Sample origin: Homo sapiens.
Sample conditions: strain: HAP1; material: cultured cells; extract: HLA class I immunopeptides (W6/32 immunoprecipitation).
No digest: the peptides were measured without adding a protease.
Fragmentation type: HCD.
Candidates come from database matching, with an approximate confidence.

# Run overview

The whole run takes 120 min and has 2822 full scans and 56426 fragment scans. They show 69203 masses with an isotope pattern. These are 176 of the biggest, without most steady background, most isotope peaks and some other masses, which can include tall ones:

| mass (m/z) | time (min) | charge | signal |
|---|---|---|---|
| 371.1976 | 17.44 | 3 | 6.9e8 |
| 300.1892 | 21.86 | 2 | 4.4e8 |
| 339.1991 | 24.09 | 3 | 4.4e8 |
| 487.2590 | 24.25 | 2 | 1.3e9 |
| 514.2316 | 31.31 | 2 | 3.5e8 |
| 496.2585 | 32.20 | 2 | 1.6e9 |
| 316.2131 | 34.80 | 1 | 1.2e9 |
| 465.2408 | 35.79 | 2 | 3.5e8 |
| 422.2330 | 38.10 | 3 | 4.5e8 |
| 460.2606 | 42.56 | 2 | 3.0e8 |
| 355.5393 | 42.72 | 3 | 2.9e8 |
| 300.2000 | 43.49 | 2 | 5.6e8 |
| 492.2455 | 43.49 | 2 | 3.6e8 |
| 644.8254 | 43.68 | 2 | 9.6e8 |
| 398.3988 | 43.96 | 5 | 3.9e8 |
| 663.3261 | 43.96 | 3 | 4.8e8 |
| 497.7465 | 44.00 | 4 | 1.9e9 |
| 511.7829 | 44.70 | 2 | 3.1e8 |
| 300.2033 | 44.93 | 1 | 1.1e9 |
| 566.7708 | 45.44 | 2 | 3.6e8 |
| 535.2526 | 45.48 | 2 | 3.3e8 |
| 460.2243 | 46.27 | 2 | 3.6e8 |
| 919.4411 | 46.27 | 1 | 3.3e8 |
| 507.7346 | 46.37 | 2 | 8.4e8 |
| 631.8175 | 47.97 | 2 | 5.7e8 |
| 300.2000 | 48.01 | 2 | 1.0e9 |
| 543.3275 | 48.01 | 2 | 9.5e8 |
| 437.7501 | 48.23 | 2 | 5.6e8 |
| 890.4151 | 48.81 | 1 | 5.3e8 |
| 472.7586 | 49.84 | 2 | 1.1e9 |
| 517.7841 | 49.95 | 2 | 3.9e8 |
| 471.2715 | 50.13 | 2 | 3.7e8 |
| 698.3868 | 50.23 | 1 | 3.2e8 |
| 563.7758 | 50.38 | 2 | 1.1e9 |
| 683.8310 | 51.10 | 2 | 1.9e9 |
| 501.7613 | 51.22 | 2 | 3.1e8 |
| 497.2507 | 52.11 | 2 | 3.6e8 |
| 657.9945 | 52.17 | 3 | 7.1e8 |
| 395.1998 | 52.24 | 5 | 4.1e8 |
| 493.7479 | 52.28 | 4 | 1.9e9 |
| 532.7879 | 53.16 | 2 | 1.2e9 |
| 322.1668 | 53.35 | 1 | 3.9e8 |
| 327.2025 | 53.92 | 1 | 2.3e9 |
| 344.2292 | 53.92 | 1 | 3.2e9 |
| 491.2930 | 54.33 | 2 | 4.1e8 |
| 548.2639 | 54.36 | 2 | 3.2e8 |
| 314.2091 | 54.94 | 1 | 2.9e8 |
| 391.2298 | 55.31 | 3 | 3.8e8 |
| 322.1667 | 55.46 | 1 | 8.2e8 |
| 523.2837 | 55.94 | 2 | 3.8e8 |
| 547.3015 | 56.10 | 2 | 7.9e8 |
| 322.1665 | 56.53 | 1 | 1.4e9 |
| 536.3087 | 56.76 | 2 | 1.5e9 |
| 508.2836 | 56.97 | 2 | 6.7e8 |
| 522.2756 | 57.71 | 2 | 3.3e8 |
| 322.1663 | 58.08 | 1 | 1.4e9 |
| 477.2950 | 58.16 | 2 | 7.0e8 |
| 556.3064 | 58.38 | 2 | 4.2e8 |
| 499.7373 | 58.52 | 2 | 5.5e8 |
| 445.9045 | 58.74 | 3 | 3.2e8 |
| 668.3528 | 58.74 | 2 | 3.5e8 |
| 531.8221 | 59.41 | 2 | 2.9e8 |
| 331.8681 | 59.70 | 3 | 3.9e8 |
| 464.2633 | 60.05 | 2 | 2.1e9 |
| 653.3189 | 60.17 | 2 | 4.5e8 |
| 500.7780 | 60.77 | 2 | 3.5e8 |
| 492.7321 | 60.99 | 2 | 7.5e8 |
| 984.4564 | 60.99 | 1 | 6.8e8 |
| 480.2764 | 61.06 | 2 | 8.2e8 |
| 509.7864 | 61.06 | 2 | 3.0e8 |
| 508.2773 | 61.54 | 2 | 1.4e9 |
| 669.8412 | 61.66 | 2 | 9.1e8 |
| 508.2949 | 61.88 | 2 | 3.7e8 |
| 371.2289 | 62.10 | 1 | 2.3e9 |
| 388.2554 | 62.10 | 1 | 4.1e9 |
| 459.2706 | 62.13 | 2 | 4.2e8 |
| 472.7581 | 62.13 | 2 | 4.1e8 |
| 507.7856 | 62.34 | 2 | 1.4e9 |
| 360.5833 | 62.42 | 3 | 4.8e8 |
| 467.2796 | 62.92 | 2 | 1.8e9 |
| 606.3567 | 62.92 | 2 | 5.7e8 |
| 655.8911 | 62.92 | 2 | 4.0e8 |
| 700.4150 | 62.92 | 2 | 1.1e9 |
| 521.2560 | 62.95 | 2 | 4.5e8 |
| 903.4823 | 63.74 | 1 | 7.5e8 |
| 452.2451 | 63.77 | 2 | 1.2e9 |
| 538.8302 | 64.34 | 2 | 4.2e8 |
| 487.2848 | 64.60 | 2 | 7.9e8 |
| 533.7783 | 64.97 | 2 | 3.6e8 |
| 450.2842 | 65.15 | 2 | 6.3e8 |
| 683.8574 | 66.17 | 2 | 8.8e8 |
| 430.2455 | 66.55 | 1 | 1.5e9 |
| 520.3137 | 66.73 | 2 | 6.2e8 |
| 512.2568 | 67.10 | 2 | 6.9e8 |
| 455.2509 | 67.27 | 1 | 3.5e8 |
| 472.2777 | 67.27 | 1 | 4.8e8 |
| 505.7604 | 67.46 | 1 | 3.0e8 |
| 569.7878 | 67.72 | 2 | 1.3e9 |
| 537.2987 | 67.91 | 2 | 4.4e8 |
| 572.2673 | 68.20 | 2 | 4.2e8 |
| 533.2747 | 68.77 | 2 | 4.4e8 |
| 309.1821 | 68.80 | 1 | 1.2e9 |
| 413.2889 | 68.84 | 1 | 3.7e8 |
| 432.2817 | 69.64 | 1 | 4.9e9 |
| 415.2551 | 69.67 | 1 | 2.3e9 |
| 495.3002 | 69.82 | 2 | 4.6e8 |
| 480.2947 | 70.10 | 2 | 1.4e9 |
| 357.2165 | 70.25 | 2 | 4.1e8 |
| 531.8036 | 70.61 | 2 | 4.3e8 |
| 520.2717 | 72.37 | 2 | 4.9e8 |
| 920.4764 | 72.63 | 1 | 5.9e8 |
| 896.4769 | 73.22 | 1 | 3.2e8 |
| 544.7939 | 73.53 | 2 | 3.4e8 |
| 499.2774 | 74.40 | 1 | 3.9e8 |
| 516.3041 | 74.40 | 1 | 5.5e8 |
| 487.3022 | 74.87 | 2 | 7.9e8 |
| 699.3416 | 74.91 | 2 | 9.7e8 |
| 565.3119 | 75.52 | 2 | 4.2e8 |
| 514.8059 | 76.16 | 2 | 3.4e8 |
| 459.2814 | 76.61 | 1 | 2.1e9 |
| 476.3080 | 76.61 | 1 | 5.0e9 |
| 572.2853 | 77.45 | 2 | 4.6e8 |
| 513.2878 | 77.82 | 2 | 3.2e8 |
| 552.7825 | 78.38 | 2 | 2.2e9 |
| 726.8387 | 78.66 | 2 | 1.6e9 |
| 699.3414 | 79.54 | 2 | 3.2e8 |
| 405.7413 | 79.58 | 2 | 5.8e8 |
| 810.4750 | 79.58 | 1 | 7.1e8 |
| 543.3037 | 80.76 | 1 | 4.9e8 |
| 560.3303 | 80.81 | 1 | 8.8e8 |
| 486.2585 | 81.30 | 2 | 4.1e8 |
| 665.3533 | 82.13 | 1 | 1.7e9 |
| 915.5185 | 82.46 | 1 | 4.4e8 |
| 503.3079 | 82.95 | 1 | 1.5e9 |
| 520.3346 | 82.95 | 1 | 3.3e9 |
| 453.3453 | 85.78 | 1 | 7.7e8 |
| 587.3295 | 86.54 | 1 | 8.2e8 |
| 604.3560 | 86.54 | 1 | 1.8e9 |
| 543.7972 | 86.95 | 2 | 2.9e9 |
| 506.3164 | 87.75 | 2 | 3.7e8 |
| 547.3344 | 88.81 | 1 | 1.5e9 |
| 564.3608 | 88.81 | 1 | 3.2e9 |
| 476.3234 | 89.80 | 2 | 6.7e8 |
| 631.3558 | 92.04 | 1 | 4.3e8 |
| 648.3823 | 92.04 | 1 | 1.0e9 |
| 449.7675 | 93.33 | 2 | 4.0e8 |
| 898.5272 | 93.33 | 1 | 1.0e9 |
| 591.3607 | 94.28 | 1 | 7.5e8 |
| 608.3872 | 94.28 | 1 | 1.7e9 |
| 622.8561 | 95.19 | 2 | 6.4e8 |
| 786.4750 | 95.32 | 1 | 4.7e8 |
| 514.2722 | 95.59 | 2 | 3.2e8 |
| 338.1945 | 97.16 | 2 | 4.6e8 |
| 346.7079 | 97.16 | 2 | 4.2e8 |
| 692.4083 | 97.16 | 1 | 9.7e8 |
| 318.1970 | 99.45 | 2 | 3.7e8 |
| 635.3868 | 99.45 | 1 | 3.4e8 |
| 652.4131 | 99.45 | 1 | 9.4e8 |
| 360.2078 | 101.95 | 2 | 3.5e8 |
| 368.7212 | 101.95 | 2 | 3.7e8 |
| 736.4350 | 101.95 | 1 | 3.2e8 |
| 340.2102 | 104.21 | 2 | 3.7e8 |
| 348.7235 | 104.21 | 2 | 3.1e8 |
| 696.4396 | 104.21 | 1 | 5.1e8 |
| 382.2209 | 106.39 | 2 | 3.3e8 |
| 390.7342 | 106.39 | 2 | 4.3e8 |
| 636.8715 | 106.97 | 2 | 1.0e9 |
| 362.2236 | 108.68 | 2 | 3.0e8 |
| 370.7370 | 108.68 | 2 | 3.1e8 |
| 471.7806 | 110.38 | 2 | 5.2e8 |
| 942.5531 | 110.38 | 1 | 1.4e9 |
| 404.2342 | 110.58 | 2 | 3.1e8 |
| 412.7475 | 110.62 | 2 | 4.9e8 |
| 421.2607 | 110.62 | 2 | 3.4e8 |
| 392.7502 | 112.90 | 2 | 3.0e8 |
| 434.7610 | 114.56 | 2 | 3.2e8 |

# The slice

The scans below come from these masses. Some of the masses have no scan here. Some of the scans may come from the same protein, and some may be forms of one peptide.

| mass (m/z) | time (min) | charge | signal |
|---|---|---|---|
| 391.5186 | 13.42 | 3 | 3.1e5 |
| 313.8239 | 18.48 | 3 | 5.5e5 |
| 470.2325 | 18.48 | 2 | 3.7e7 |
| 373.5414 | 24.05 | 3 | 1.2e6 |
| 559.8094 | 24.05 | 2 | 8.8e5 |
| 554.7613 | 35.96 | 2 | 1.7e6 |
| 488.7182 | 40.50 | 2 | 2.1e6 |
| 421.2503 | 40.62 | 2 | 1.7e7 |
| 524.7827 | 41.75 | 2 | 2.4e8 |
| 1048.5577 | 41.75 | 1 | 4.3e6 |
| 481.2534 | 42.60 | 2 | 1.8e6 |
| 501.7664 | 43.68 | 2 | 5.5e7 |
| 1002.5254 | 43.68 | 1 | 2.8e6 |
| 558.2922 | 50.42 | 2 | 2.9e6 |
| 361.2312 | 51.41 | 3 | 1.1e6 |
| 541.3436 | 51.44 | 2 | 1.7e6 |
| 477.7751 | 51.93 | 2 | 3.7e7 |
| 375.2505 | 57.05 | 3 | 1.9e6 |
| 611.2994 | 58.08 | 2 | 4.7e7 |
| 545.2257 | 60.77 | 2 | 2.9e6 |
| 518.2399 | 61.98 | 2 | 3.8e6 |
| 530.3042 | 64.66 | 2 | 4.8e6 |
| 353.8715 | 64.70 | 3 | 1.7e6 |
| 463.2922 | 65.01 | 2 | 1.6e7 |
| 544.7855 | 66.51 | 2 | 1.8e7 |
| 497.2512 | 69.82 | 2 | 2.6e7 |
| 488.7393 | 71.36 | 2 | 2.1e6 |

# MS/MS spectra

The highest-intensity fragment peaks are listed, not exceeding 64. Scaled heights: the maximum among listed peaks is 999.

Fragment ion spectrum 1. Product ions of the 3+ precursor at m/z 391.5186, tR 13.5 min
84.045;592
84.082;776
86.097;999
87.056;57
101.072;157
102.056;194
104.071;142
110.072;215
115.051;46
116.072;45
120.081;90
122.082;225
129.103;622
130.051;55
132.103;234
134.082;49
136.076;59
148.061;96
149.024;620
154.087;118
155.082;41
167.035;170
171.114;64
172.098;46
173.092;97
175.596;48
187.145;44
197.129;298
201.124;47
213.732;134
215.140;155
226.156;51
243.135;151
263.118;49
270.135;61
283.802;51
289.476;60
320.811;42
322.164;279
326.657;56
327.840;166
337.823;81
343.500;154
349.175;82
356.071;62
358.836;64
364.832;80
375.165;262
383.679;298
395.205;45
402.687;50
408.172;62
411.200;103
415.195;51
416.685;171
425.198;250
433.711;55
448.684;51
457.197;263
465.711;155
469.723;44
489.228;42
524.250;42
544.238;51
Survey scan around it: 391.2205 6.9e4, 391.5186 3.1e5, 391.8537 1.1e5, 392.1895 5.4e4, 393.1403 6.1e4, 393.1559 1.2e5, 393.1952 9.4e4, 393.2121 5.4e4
Fragment ions: E-H2O immonium at 84.045 | K-NH3 immonium at 84.082 | L/I immonium at 86.097 | N immonium at 87.056 | Q immonium at 101.072 | E immonium at 102.056 | H immonium at 110.072 | y1 at 132.103 | y2-NH3 at 243.135 | b5++ at 326.657 | b6-NH3++ at 375.165 | b6++ at 383.679 | b3 at 395.205 | b7-NH3++ at 448.684 | b7++ at 457.197 | b4 at 524.250
What it could be:
#1 KEHEQNM[+15.9949]QL [very high, 99%]
From: Kinesin-like protein KIF7 (KIF7, Q2M1P5)

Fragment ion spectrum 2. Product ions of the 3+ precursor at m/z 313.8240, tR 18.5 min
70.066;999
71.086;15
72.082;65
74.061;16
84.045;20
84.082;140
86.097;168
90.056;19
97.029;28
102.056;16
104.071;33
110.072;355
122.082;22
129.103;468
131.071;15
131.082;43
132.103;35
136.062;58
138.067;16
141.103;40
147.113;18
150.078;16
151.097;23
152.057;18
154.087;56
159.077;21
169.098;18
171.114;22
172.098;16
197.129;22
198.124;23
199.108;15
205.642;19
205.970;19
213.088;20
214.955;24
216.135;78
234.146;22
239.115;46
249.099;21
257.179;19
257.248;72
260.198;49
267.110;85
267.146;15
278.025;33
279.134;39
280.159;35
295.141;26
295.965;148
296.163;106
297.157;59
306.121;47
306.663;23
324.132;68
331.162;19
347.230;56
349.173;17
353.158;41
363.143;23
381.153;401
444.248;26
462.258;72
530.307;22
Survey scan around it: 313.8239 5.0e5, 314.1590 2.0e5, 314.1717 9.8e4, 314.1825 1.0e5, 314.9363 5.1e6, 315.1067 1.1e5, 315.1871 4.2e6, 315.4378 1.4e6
Fragment ions: P immonium at 70.066 | E-H2O immonium at 84.045 | K-NH3 immonium at 84.082 | L/I immonium at 86.097 | E immonium at 102.056 | H immonium at 110.072 | y1 at 132.103 | internal-SK-H2O at 198.124 | internal-PD at 213.088 | internal-SK at 216.135 | a2 at 239.115 | b2-H2O at 249.099 | y2 at 260.198 | b2 at 267.110 | y5++ at 280.159 | b3-H2O at 306.121 | b3 at 324.132 | internal-DSK at 331.162 | y3 at 347.230 | a4 at 353.158 | b4-H2O at 363.143 | b4 at 381.153 | y4-H2O at 444.248 | y4 at 462.258
What it could be:
#1 HEGGPDSKL [very high, 99%]
From: GON-4-like protein (GON4L, Q3T8J9)

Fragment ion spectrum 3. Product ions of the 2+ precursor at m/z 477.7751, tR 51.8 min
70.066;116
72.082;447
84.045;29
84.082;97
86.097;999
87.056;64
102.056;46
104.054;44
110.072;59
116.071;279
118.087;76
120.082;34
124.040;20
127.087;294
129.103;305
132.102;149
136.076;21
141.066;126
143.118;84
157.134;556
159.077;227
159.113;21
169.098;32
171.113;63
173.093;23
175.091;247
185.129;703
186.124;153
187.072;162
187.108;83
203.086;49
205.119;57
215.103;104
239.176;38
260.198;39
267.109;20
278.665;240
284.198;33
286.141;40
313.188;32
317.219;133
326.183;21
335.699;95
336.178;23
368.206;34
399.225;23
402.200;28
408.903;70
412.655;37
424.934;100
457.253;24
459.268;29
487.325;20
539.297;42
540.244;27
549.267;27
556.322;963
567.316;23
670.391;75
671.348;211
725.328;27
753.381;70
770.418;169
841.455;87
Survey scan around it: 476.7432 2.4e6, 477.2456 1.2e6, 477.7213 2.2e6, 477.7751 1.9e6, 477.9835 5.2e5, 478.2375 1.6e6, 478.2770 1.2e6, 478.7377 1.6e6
Fragment ions: P immonium at 70.066 | V immonium at 72.082 | L/I immonium at 86.097 | N immonium at 87.056 | y1 at 118.087 | a2 at 157.134 | y2-H2O at 171.113 | b2 at 185.129 | internal-VD-CO at 187.108 | internal-VD at 215.103 | y5++ at 278.665 | b3 at 284.198 | internal-AVD at 286.141 | y6++ at 336.178 | internal-PNR at 368.206 | b4 at 399.225 | y4 at 459.268 | y5-NH3 at 539.297 | y5 at 556.322 | y6 at 671.348 | y7 at 770.418 | y8 at 841.455
What it could be:
#1 LAVDPNRAV [very high, 99%]
From: Nucleolar protein 16 (NOP16, Q9Y3C1)

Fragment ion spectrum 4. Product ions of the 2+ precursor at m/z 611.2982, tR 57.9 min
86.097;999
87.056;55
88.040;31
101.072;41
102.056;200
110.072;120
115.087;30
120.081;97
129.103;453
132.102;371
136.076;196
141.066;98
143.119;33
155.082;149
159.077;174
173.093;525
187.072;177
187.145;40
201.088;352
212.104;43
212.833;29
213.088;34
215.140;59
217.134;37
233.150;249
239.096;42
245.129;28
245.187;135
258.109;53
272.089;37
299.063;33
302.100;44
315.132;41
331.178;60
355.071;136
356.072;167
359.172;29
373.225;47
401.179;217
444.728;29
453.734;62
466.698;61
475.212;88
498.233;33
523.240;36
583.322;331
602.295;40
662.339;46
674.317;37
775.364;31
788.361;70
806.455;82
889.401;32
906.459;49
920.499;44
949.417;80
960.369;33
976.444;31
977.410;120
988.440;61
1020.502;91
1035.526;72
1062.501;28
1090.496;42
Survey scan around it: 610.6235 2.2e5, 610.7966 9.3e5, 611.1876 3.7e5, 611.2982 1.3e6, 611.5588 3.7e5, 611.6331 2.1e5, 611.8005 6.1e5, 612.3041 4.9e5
Fragment ions: L/I immonium at 86.097 | N immonium at 87.056 | D immonium at 88.040 | Q immonium at 101.072 | E immonium at 102.056 | y1 at 132.102 | Y immonium at 136.076 | a2 at 159.077 | b2 at 187.072 | y2 at 245.187 | b3 at 302.100 | prec-H2O++ at 602.295 | y7 at 806.455 | y8 at 920.499 | a9 at 949.417 | b9 at 977.410 | y9 at 1035.526 | a10 at 1062.501 | b10 at 1090.496
What it could be:
#1 GEDNGQRGYLL [very high, 99%]
From: Alkyldihydroxyacetonephosphate synthase, peroxisomal (AGPS, O00116)

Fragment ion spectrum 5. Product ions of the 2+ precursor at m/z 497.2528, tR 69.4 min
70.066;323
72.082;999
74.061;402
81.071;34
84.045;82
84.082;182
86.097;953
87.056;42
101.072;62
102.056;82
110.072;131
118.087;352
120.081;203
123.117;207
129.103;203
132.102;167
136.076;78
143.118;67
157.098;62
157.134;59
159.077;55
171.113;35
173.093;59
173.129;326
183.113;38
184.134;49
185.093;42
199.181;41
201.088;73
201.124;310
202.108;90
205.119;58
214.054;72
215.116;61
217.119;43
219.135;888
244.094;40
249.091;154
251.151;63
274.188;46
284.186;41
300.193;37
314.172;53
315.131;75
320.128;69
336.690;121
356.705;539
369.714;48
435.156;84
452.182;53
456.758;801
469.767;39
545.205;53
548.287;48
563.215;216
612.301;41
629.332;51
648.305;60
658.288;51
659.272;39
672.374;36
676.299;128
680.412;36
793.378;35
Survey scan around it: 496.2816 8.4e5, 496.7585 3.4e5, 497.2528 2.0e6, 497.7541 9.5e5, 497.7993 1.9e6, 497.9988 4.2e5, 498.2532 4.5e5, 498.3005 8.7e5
Fragment ions: V immonium at 72.082 | a1 at 74.061 | Q-NH3 immonium at 84.045 | L/I immonium at 86.097 | Q immonium at 101.072 | y1 at 118.087 | b2-CH4SO at 185.093 | y2-H2O at 201.124 | y2 at 219.135 | internal-DQ at 244.094 | b2 at 249.091 | y3-H2O at 300.193 | internal-ADQ at 315.131 | b3 at 320.128 | b4 at 435.156 | b5-H2O at 545.205 | b5 at 563.215 | b6-CH4SO at 612.301 | a6 at 648.305 | b6-H2O at 658.288 | b6-NH3 at 659.272 | b6 at 676.299
What it could be:
#1 TM[+15.9949]ADQIVTV [very high, 99%]
From: Syntaxin-binding protein 3 (STXBP3, O00186)

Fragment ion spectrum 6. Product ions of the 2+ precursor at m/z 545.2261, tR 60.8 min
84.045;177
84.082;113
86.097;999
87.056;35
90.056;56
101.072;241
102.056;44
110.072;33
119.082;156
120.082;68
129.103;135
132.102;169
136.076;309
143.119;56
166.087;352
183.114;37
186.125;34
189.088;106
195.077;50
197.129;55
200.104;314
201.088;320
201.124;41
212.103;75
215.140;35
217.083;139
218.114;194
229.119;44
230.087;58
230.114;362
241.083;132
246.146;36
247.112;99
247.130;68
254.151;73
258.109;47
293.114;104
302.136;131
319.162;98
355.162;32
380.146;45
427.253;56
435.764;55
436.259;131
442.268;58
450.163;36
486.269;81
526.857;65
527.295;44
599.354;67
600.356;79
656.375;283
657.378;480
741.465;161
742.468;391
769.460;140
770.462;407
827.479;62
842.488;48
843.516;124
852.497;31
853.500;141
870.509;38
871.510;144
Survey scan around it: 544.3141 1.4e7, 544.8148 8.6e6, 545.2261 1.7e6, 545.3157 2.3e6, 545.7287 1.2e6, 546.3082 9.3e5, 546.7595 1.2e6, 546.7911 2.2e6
Fragment ions: E-H2O immonium at 84.045 | L/I immonium at 86.097 | N immonium at 87.056 | E immonium at 102.056 | y1 at 132.102 | Y immonium at 136.076 | a2 at 189.088 | b2 at 217.083 | y2-H2O at 229.119 | y2 at 247.130 | b3 at 380.146 | internal-YGND at 450.163
What it could be:
#1 SEYEYGNDL [high, 90%]
From: Zinc finger protein 215 (ZNF215, Q9UL58)

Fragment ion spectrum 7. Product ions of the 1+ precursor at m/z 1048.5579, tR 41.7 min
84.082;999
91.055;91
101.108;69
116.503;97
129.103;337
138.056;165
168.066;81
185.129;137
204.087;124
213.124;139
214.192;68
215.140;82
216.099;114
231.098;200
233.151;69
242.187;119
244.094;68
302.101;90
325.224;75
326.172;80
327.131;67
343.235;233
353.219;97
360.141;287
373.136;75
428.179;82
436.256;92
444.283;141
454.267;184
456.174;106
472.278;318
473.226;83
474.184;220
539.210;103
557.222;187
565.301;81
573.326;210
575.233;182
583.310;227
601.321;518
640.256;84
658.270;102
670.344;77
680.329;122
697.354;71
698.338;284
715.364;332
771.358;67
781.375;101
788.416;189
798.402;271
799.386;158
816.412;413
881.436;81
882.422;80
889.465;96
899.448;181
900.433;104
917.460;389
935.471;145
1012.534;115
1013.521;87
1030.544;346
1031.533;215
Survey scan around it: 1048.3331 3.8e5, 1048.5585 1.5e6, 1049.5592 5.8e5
Fragment ions: K-NH3 immonium at 84.082 | a1 at 101.108 | a2 at 214.192 | y2-H2O at 215.140 | internal-NT at 216.099 | internal-TE at 231.098 | y2 at 233.151 | b2 at 242.187 | internal-EN at 244.094 | b3 at 343.235 | internal-TEE at 360.141 | internal-EEN at 373.136 | a4 at 444.283 | b4-H2O at 454.267 | b4 at 472.278 | internal-LTEE at 473.226 | internal-TEEN at 474.184 | a5 at 573.326 | b5-H2O at 583.310 | b5 at 601.321 | b6-H2O at 697.354 | b6-NH3 at 698.338 | b6 at 715.364 | a7 at 788.416 | b7-H2O at 798.402 | b7-NH3 at 799.386 | b7 at 816.412 | a8 at 889.465 | b8-H2O at 899.448 | b8-NH3 at 900.433 | b8 at 917.460 | prec-H2O at 1030.544 | prec-NH3 at 1031.533
What it could be:
#1 KLTEENTTL [very high, 99%]
From: Retrotransposon-derived protein PEG10 (PEG10, Q86TG7)

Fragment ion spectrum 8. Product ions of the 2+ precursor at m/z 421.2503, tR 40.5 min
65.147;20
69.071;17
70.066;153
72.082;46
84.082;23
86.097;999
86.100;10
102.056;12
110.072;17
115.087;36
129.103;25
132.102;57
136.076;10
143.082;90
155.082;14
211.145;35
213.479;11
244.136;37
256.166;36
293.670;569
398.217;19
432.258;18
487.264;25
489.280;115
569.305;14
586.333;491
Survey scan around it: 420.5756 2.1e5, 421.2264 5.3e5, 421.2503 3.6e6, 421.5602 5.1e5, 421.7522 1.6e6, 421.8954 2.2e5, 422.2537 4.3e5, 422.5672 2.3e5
Fragment ions: P immonium at 70.066 | V immonium at 72.082 | L/I immonium at 86.097 | a2 at 115.087 | b2 at 143.082 | internal-PG at 155.082 | internal-IP at 211.145 | b3 at 256.166 | y6++ at 293.670 | internal-PGSR at 398.217 | y4 at 432.258 | y5 at 489.280 | y6-NH3 at 569.305 | y6 at 586.333
What it could be:
#1 AAIPGSRAV [moderate, 70%]
#2 AALPNRSL [very low, 20%]
More than one peptide fits the precursor and some of the fragments.
From: Kinesin-like protein KIF7 (KIF7, Q2M1P5), if the peptide is right

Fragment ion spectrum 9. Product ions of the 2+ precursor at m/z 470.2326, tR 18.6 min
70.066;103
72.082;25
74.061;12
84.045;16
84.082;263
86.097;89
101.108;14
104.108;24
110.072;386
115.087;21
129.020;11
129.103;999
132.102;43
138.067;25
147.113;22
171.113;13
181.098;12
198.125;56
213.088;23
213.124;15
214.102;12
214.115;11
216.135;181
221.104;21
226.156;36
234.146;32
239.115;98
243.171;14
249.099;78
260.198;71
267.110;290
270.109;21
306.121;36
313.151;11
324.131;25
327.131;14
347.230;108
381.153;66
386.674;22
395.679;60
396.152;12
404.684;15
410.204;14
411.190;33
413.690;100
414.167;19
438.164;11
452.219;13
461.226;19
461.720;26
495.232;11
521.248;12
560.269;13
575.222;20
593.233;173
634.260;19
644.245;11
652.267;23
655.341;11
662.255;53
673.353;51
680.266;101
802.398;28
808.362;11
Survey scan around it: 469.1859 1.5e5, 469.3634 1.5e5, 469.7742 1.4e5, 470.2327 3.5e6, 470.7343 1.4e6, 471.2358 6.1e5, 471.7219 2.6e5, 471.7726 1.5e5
Same neutral mass as scan 2, in a different charge state and at about the same time. The peaks in common include scan 2's b2, b3, b4, y1, y2 and y3.
Fragment ions: P immonium at 70.066 | E-H2O immonium at 84.045 | K-NH3 immonium at 84.082 | L/I immonium at 86.097 | K immonium at 101.108 | H immonium at 110.072 | y1 at 132.102 | internal-SK-H2O at 198.125 | internal-PD at 213.088 | internal-SK at 216.135 | a2 at 239.115 | y2-NH3 at 243.171 | b2-H2O at 249.099 | y2 at 260.198 | b2 at 267.110 | internal-GPD at 270.109 | b3-H2O at 306.121 | b3 at 324.131 | internal-GGPD at 327.131 | y3 at 347.230 | b4 at 381.153 | b8-H2O++ at 395.679 | b8++ at 404.684 | prec-H2O++ at 461.226 | prec-NH3++ at 461.720 | b6-H2O at 575.222 | b6 at 593.233 | a7 at 652.267 | y7-H2O at 655.341 | b7-H2O at 662.255 | y7 at 673.353 | b7 at 680.266 | y8 at 802.398 | b8 at 808.362
What it could be:
#1 HEGGPDSKL [very high, 99%]
From: GON-4-like protein (GON4L, Q3T8J9)

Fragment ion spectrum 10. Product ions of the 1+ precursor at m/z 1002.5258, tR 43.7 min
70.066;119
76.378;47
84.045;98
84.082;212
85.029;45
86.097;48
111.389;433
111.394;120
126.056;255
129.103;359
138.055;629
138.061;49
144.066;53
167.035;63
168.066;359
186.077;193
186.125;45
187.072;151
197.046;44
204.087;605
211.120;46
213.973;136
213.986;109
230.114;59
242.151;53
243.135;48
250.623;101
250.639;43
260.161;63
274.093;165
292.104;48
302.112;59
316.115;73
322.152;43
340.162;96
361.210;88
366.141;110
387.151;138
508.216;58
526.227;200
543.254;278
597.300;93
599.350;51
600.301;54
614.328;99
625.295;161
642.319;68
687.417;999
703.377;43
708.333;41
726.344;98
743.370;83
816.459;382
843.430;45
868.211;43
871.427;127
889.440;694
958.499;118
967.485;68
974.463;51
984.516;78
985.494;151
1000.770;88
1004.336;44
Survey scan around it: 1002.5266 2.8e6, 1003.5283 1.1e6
Fragment ions: E-H2O immonium at 84.045 | L/I immonium at 86.097 | b2 at 187.072 | y2-H2O at 242.151 | y2 at 260.161 | b3 at 316.115 | y3 at 361.210 | b4 at 387.151 | b5-NH3 at 526.227 | b5 at 543.254 | y5-NH3 at 599.350 | a6 at 614.328 | b6-NH3 at 625.295 | b6 at 642.319 | y6 at 687.417 | b7-NH3 at 726.344 | b7 at 743.370 | y7 at 816.459 | a8 at 843.430 | b8 at 871.427 | prec-H2O at 984.516 | prec-NH3 at 985.494
What it could be:
#1 GEEARVTQL [very high, 99%]
From: Vacuolar protein sorting-associated protein 52 homolog (VPS52, Q8N1B4)

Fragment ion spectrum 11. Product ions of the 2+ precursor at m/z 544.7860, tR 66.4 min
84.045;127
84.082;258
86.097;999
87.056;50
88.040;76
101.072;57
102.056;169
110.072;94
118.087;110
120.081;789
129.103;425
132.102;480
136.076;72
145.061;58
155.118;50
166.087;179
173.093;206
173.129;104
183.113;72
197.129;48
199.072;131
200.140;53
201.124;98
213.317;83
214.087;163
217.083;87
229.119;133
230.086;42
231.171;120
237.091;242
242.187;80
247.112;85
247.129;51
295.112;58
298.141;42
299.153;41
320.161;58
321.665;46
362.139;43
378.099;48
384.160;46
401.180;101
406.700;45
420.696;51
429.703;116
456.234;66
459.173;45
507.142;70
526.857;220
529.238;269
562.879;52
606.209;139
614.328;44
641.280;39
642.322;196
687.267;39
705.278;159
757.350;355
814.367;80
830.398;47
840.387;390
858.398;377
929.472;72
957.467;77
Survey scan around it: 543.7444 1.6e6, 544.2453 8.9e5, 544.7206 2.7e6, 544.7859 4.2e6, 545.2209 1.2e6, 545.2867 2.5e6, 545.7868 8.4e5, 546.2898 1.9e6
Fragment ions: E-H2O immonium at 84.045 | L/I immonium at 86.097 | D immonium at 88.040 | Q immonium at 101.072 | E immonium at 102.056 | y1 at 132.102 | y2 at 231.171 | b5++ at 321.665 | b3 at 401.180 | b7-H2O++ at 420.696 | b7++ at 429.703 | b4 at 529.238 | a5 at 614.328 | b5 at 642.322 | b6 at 757.350 | a7 at 830.398 | b7-H2O at 840.387 | b7 at 858.398 | a8 at 929.472 | b8 at 957.467
What it could be:
#1 REDQLDTVL [very high, 99%]
From: Integrator complex subunit 4 (INTS4, Q96HW7)

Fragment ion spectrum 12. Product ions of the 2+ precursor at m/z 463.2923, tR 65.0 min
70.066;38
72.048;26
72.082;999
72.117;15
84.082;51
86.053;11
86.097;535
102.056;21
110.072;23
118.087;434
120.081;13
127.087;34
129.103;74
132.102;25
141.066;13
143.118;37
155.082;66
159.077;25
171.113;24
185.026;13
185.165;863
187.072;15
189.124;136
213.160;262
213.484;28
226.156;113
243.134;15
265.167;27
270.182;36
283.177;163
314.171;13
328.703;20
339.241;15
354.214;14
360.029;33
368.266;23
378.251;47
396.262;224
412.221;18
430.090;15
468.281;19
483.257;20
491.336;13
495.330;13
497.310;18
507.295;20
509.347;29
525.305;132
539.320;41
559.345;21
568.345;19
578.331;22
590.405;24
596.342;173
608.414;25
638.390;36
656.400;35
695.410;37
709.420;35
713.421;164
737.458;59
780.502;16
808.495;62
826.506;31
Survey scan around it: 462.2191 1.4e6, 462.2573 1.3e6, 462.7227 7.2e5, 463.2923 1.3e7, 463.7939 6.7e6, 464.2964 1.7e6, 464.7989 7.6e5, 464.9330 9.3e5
Fragment ions: P immonium at 70.066 | V immonium at 72.082 | K-NH3 immonium at 84.082 | L/I immonium at 86.097 | E immonium at 102.056 | y1 at 118.087 | internal-GP-CO at 127.087 | internal-GP at 155.082 | y2-H2O at 171.113 | a2 at 185.165 | y2 at 189.124 | b2 at 213.160 | internal-PK at 226.156 | internal-IE at 243.134 | b3 at 270.182 | internal-GPK at 283.177 | internal-IEA at 314.171 | y6++ at 328.703 | internal-PKI at 339.241 | internal-LGPK at 396.262 | internal-PKIE at 468.281 | b5 at 495.330 | internal-PKIEA at 539.320 | y5 at 559.345 | b6-H2O at 590.405 | b6 at 608.414 | y6-H2O at 638.390 | y6 at 656.400 | y7-H2O at 695.410 | y7 at 713.421 | b7 at 737.458 | a8 at 780.502 | b8 at 808.495 | y8 at 826.506
What it could be:
#1 VLGPKIEAV [very high, 99%]
From: Hepatoma-derived growth factor-related protein 2 (HDGFL2, Q7Z4V5)

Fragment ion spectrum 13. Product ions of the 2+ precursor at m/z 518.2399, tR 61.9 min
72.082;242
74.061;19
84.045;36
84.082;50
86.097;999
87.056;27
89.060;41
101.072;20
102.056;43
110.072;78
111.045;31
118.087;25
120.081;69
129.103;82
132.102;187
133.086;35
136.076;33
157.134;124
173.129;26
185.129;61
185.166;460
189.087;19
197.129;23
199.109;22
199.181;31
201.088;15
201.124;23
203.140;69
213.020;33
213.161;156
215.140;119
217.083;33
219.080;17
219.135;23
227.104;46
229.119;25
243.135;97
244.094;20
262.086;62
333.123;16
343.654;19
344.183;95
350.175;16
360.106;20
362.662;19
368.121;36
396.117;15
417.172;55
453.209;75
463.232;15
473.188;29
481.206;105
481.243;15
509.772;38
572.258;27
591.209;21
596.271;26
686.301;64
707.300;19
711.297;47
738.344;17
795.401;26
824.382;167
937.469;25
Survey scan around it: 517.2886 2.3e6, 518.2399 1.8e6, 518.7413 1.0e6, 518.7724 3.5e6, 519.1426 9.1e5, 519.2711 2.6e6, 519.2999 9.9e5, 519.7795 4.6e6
Fragment ions: V immonium at 72.082 | E-H2O immonium at 84.045 | L/I immonium at 86.097 | N immonium at 87.056 | E immonium at 102.056 | y1 at 132.102 | y2-H2O at 185.129 | y2 at 203.140 | a2 at 215.140 | internal-M[+15.9949]A at 219.080 | b2 at 243.135 | internal-NM[+15.9949] at 262.086 | internal-NM[+15.9949]A at 333.123 | y3 at 350.175 | internal-EDD at 360.106 | b4 at 473.188 | b5 at 572.258 | b6 at 686.301
What it could be:
#1 IEDDVNM[+15.9949]AI [very high, 99%]
From: DNA replication licensing factor MCM2 (MCM2, P49736)
Further peaks fit a co-eluting peptide: VIIDDHPEV (2+, m/z 518.77): y1 at 118.087 | b2 at 213.161 | y3 at 344.183 | y4 at 481.243 | y5 at 596.271 | y6 at 711.297 | y7 at 824.382 | y8 at 937.469

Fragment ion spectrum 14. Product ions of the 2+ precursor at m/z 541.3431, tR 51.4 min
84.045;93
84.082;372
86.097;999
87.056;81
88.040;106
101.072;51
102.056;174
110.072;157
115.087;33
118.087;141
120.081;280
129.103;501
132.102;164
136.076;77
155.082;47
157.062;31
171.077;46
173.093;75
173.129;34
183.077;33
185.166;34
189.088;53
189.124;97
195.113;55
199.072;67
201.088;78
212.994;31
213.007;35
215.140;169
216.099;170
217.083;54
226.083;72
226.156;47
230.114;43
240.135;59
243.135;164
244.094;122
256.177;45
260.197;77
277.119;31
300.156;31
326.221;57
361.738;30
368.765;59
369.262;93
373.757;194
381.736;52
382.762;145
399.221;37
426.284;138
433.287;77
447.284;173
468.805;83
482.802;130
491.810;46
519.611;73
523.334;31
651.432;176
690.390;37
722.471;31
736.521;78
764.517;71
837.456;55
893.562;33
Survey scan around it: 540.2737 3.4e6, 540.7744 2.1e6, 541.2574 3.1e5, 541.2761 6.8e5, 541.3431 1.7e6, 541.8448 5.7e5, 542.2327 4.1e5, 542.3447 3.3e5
Against scan 12, this peptide measures about 156.10 Da heavier. Shared peaks include scan 12's y1 and y2. Shifted by that mass: scan 12's b2 to 369.262 (b3 here), b3 to 426.284 (b4 here), b5 to 651.432 (b6 here), b6 to 764.517 (b7 here), b7 to 893.562 (b8 here).
Fragment ions: E-H2O immonium at 84.045 | K-NH3 immonium at 84.082 | L/I immonium at 86.097 | E immonium at 102.056 | y1 at 118.087 | y2 at 189.124 | b2 at 256.177 | y3-H2O at 300.156 | b6++ at 326.221 | b3 at 369.262 | b7-H2O++ at 373.757 | b7++ at 382.762 | b4 at 426.284 | b8++ at 447.284 | b9++ at 482.802 | b5 at 523.334 | b6 at 651.432 | a7 at 736.521 | b7 at 764.517 | b8 at 893.562
What it could be:
#1 RVLGPKIEAV [very high, 99%]
From: Hepatoma-derived growth factor-related protein 2 (HDGFL2, Q7Z4V5)

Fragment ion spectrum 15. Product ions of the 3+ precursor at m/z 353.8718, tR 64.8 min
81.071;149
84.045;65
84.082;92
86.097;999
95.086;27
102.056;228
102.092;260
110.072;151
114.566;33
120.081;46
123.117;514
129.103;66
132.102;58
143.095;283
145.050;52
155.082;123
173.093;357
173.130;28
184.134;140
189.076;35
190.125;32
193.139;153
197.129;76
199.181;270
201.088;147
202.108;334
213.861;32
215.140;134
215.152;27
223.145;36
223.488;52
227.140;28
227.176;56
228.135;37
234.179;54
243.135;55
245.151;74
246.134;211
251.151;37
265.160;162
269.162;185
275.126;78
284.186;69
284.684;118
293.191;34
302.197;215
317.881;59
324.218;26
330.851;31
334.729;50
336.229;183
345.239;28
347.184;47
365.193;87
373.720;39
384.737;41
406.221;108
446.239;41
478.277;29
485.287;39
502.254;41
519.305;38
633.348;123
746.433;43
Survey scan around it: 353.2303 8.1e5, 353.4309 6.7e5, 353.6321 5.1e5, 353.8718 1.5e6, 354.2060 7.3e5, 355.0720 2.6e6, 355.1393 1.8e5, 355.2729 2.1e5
Fragment ions: E-H2O immonium at 84.045 | L/I immonium at 86.097 | E immonium at 102.056 | H immonium at 110.072 | y1 at 132.102 | a2 at 173.093 | b2 at 201.088 | y2-H2O at 251.151 | y2 at 269.162 | internal-NIH at 365.193 | y6++ at 373.720 | y3 at 406.221 | internal-INIH at 478.277 | internal-NIHH at 502.254 | y4 at 519.305 | y5 at 633.348 | y6 at 746.433
What it could be:
#1 AELINIHHL [very high, 99%]
From: Vacuolar protein sorting-associated protein 52 homolog (VPS52, Q8N1B4)

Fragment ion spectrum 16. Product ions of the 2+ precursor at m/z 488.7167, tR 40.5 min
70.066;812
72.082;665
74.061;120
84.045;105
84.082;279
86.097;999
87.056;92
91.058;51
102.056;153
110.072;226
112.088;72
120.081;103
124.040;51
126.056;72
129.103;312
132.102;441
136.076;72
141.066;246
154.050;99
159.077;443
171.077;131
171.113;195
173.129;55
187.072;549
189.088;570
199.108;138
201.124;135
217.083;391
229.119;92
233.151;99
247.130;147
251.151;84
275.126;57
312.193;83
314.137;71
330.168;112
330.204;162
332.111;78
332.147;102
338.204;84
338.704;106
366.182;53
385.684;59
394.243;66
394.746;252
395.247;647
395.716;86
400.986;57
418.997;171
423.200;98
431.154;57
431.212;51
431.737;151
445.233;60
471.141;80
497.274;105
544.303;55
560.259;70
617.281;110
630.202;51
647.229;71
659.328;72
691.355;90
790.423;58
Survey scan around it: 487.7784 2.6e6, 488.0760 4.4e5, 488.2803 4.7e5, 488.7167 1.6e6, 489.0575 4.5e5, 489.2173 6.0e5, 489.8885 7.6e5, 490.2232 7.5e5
Fragment ions: P immonium at 70.066 | T immonium at 74.061 | E-H2O immonium at 84.045 | L/I immonium at 86.097 | N immonium at 87.056 | E immonium at 102.056 | y1 at 132.102 | a2 at 189.088 | b2 at 217.083 | y2 at 233.151 | y3-H2O at 312.193 | y3 at 330.204 | b3 at 332.111 | internal-DSNN at 431.154 | b6-NH3 at 630.202 | b6 at 647.229
What it could be:
#1 SEDSNNPTL [very high, 99%]
From: Zinc finger protein 215 (ZNF215, Q9UL58)
Further peaks fit a co-eluting peptide: GEVGHHIDL (2+, m/z 488.75): b2 at 187.072 | y2 at 247.130 | y4 at 497.274 | b6 at 617.281 | y6 at 691.355 | y7 at 790.423

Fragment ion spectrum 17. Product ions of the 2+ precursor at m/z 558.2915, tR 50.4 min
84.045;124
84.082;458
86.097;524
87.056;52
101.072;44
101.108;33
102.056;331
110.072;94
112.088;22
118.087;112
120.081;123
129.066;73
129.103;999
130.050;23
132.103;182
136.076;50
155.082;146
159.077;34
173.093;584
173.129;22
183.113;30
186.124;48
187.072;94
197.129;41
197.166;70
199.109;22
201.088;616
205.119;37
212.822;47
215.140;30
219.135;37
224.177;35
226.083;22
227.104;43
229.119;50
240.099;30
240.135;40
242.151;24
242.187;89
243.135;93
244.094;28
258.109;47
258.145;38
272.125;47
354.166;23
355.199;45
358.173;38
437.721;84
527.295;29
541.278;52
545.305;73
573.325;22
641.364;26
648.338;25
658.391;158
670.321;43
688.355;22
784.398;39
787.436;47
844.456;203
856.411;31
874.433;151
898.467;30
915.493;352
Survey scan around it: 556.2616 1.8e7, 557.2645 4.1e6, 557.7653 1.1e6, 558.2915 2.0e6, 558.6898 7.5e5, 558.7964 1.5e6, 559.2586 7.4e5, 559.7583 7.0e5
Fragment ions: E-H2O immonium at 84.045 | L/I immonium at 86.097 | Q immonium at 101.072 | E immonium at 102.056 | R-NH3 immonium at 112.088 | internal-AG at 129.066 | y1 at 132.103 | internal-GE-CO at 159.077 | a2 at 173.093 | internal-GE at 187.072 | b2 at 201.088 | internal-EQ-H2O at 240.099 | y2-H2O at 242.151 | y2-NH3 at 243.135 | internal-EQ at 258.109 | b3 at 272.125 | y4-H2O at 527.295 | y4 at 545.305 | y5-NH3 at 641.364 | y5 at 658.391 | y6 at 787.436 | y7 at 844.456 | b8 at 856.411 | y8-NH3 at 898.467 | y8 at 915.493
What it could be:
#1 AEAGELREQL [very high, 99%]
From: Protein bicaudal D homolog 2 (BICD2, Q8TD16)

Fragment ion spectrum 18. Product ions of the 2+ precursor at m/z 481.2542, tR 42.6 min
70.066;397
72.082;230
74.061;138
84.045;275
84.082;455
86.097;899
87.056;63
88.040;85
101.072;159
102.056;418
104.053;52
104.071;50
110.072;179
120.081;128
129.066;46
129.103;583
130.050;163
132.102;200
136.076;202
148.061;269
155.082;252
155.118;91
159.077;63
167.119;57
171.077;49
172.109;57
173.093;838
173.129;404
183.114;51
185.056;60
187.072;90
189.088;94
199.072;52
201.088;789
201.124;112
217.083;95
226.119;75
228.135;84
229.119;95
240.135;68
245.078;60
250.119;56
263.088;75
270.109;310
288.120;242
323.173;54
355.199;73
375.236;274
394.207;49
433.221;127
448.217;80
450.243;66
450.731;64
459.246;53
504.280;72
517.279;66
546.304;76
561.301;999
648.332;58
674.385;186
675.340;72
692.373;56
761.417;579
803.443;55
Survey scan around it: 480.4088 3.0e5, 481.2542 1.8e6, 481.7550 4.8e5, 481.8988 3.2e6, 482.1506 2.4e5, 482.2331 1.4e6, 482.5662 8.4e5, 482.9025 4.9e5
Fragment ions: E-H2O immonium at 84.045 | L/I immonium at 86.097 | E immonium at 102.056 | y1 at 132.102 | internal-GE-CO at 159.077 | a2 at 173.093 | internal-SI-CO at 173.129 | internal-SI-H2O at 183.114 | internal-GE at 187.072 | internal-ES-CO at 189.088 | internal-ES-H2O at 199.072 | b2 at 201.088 | internal-SI at 201.124 | internal-ES at 217.083 | b3-H2O at 270.109 | b3 at 288.120 | y3 at 375.236 | y4 at 504.280 | y5 at 561.301 | y6 at 674.385 | y7 at 761.417
What it could be:
#1 AESIGESRL [very high, 99%]
From: Exophilin-5 (EXPH5, Q8NEV8)

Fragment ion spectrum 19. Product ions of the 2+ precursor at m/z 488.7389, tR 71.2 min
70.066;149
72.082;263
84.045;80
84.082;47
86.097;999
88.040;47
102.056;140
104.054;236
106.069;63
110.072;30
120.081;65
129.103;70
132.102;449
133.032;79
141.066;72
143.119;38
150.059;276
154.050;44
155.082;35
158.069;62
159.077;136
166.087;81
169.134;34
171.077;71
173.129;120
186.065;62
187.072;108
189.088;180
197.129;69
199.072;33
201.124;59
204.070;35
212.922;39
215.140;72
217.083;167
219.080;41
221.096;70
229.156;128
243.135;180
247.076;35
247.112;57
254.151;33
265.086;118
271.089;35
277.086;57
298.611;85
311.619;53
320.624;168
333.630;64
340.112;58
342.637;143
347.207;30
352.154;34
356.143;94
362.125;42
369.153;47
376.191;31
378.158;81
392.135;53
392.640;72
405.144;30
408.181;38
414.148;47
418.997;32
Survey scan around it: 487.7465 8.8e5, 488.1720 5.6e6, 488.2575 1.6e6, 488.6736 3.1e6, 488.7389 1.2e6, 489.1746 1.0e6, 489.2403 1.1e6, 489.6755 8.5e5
Fragment ions: P immonium at 70.066 | V immonium at 72.082 | E-H2O immonium at 84.045 | L/I immonium at 86.097 | E immonium at 102.056 | M immonium at 104.054 | y1 at 132.102 | internal-GP at 155.082 | internal-EG-CO at 159.077 | internal-PV-CO at 169.134 | internal-EG at 187.072 | a2 at 189.088 | internal-PV at 197.129 | b2-H2O at 199.072 | b2 at 217.083 | y2-H2O at 243.135 | internal-VM[+15.9949] at 247.112 | internal-GPV at 254.151 | internal-M[+15.9949]E at 277.086 | y3 at 408.181
What it could be:
#1 SEGPVVM[+15.9949]EL [moderate, 75%]
From: Zinc finger FYVE domain-containing protein 9 (ZFYVE9, O95405), if the peptide is right

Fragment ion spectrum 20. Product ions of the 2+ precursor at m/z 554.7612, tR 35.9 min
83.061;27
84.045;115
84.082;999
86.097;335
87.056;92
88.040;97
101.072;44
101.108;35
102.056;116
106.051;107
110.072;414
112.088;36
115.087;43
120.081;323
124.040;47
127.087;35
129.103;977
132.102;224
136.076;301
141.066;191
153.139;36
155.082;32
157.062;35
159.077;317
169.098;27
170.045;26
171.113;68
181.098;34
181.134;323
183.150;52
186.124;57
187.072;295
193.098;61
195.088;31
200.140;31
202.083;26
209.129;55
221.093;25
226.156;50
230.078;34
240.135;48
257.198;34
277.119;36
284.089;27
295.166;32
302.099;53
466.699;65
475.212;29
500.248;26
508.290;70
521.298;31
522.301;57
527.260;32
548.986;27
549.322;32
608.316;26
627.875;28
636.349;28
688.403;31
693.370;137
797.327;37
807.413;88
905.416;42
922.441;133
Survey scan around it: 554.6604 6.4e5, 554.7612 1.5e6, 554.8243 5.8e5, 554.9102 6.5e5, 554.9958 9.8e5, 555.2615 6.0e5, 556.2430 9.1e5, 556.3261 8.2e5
Relative to scan 4, the neutral mass is about 113.07 Da lighter. The peaks in common include scan 4's b2, b3 and y1. Moved by the same mass: that scan's y7 to 693.370 (y6 here), y8 to 807.413 (y7 here), y9 to 922.441 (y8 here).
Fragment ions: E-H2O immonium at 84.045 | L/I immonium at 86.097 | N immonium at 87.056 | D immonium at 88.040 | Q immonium at 101.072 | E immonium at 102.056 | R-NH3 immonium at 112.088 | y1 at 132.102 | Y immonium at 136.076 | a2 at 159.077 | b2 at 187.072 | b3-H2O at 284.089 | y2 at 295.166 | b3 at 302.099 | y4 at 508.290 | y5 at 636.349 | y6 at 693.370 | b8-NH3 at 797.327 | y7 at 807.413 | y8-NH3 at 905.416 | y8 at 922.441
What it could be:
#1 GEDNGQRGYL [high, 90%]
From: Alkyldihydroxyacetonephosphate synthase, peroxisomal (AGPS, O00116)

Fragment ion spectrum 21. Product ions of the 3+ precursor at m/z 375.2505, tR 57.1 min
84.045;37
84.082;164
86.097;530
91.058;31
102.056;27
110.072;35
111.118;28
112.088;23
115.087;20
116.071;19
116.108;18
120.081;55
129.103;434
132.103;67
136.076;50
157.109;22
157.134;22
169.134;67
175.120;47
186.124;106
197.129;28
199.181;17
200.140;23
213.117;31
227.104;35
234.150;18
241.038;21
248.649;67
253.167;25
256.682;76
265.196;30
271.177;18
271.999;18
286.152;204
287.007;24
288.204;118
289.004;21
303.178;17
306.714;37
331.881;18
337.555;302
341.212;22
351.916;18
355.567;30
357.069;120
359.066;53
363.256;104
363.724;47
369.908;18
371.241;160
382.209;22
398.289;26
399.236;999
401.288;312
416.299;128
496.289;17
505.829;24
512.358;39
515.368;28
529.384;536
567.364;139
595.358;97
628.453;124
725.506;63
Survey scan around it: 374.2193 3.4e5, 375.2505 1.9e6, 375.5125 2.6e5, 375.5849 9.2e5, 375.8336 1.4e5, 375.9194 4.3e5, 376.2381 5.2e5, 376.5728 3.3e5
Fragment ions: E-H2O immonium at 84.045 | K-NH3 immonium at 84.082 | L/I immonium at 86.097 | E immonium at 102.056 | R-NH3 immonium at 112.088 | y1 at 132.103 | b2-NH3 at 253.167 | y6++ at 363.256 | a3 at 371.241 | b3-NH3 at 382.209 | b3 at 399.236 | y3 at 401.288 | y6 at 725.506
What it could be:
#1 RLEKVPRLI [very low, 15%]
#2 LPKQQLRKL [very low, 15%]
#3 LRSPLGVLRL [very low, 10%]
More than one peptide fits the precursor and some of the fragments.
From: Leucine-rich repeat and IQ domain-containing protein 4 (LRRIQ4, A6NIV6), if the peptide is right

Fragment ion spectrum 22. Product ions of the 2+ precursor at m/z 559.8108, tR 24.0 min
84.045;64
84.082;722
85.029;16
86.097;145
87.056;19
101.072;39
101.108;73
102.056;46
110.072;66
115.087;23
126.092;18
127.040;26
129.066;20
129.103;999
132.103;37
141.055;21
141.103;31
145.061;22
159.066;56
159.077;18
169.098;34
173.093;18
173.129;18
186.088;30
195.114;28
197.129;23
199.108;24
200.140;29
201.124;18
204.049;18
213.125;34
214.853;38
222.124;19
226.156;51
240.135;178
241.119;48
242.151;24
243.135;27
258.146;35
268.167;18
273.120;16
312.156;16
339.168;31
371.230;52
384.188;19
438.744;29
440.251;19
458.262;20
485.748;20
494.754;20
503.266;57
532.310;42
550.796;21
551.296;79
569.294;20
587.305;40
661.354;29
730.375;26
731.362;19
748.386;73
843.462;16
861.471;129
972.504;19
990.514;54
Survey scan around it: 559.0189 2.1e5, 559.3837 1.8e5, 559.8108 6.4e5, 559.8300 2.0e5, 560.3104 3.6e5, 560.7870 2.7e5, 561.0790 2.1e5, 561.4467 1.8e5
Fragment ions: E-H2O immonium at 84.045 | K-NH3 immonium at 84.082 | L/I immonium at 86.097 | Q immonium at 101.072 | a1 at 101.108 | E immonium at 102.056 | y1 at 132.103 | b2-H2O at 240.135 | b2-NH3 at 241.119 | y2-H2O at 242.151 | y2-NH3 at 243.135 | b2 at 258.146 | internal-SGQ at 273.120 | b3 at 371.230 | b4-H2O at 440.251 | b4 at 458.262 | b9-NH3++ at 485.748 | y5 at 532.310 | prec-NH3++ at 551.296 | b5-H2O at 569.294 | b5 at 587.305 | y6 at 661.354 | y7-H2O at 730.375 | y7-NH3 at 731.362 | y7 at 748.386 | y8-H2O at 843.462 | y8 at 861.471 | y9-H2O at 972.504 | y9 at 990.514
What it could be:
#1 KELSEKSGQL [very high, 99%]
From: Kinesin-like protein KIF7 (KIF7, Q2M1P5)

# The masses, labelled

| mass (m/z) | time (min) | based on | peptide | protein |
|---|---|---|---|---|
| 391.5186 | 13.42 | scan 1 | KEHEQNM[+15.9949]QL | KIF7 |
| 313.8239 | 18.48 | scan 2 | HEGGPDSKL | GON4L |
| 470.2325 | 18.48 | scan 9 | HEGGPDSKL | GON4L |
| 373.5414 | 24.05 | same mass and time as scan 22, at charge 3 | KELSEKSGQL | KIF7 |
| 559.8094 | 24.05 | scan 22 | KELSEKSGQL | KIF7 |
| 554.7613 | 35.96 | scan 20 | GEDNGQRGYL | AGPS |
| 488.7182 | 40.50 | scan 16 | SEDSNNPTL | ZNF215 |
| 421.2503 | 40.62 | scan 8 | AAIPGSRAV (uncertain) | KIF7, if the peptide is right |
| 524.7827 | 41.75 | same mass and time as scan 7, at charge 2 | KLTEENTTL | PEG10 |
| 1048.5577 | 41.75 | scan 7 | KLTEENTTL | PEG10 |
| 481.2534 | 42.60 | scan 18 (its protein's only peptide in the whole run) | AESIGESRL | EXPH5 (rests on one peptide) |
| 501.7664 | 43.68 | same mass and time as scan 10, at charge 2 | GEEARVTQL | VPS52 |
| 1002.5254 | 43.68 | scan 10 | GEEARVTQL | VPS52 |
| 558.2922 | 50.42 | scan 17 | AEAGELREQL | BICD2 |
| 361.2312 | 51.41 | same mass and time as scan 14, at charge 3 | RVLGPKIEAV | HDGFL2 |
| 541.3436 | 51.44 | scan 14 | RVLGPKIEAV | HDGFL2 |
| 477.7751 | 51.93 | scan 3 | LAVDPNRAV | NOP16 |
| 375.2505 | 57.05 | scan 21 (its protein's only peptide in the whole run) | RLEKVPRLI (only a guess) | LRRIQ4, if the peptide is right (rests on one peptide) |
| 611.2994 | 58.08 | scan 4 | GEDNGQRGYLL | AGPS |
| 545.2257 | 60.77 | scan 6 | SEYEYGNDL | ZNF215 |
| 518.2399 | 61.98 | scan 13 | IEDDVNM[+15.9949]AI | MCM2 |
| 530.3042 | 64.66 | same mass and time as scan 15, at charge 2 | AELINIHHL | VPS52 |
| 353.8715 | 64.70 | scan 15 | AELINIHHL | VPS52 |
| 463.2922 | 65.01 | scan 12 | VLGPKIEAV | HDGFL2 |
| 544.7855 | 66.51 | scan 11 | REDQLDTVL | INTS4 |
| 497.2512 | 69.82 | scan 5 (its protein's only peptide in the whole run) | TM[+15.9949]ADQIVTV | STXBP3 (rests on one peptide) |
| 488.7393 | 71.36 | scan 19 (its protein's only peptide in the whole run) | SEGPVVM[+15.9949]EL (uncertain) | ZFYVE9, if the peptide is right (rests on one peptide) |

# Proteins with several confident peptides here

- Scans 1 and 22: 2 peptides of Kinesin-like protein KIF7 (KIF7, Q2M1P5). These scans cover residues 983-992 and 1158-1166 of its 1343 residues. Scan 8 may belong here too.
- Scans 4 and 20: 2 peptides of Alkyldihydroxyacetonephosphate synthase, peroxisomal (AGPS, O00116). These scans cover residues 497-507 of its 658 residues.
- Scans 6 and 16: 2 peptides of Zinc finger protein 215 (ZNF215, Q9UL58). These scans cover residues 353-361 and 447-455 of its 517 residues.
- Scans 10 and 15: 2 peptides of Vacuolar protein sorting-associated protein 52 homolog (VPS52, Q8N1B4). These scans cover residues 633-641 and 704-712 of its 723 residues.
- Scans 12 and 14: 2 peptides of Hepatoma-derived growth factor-related protein 2 (HDGFL2, Q7Z4V5). These scans cover residues 549-558 of its 671 residues.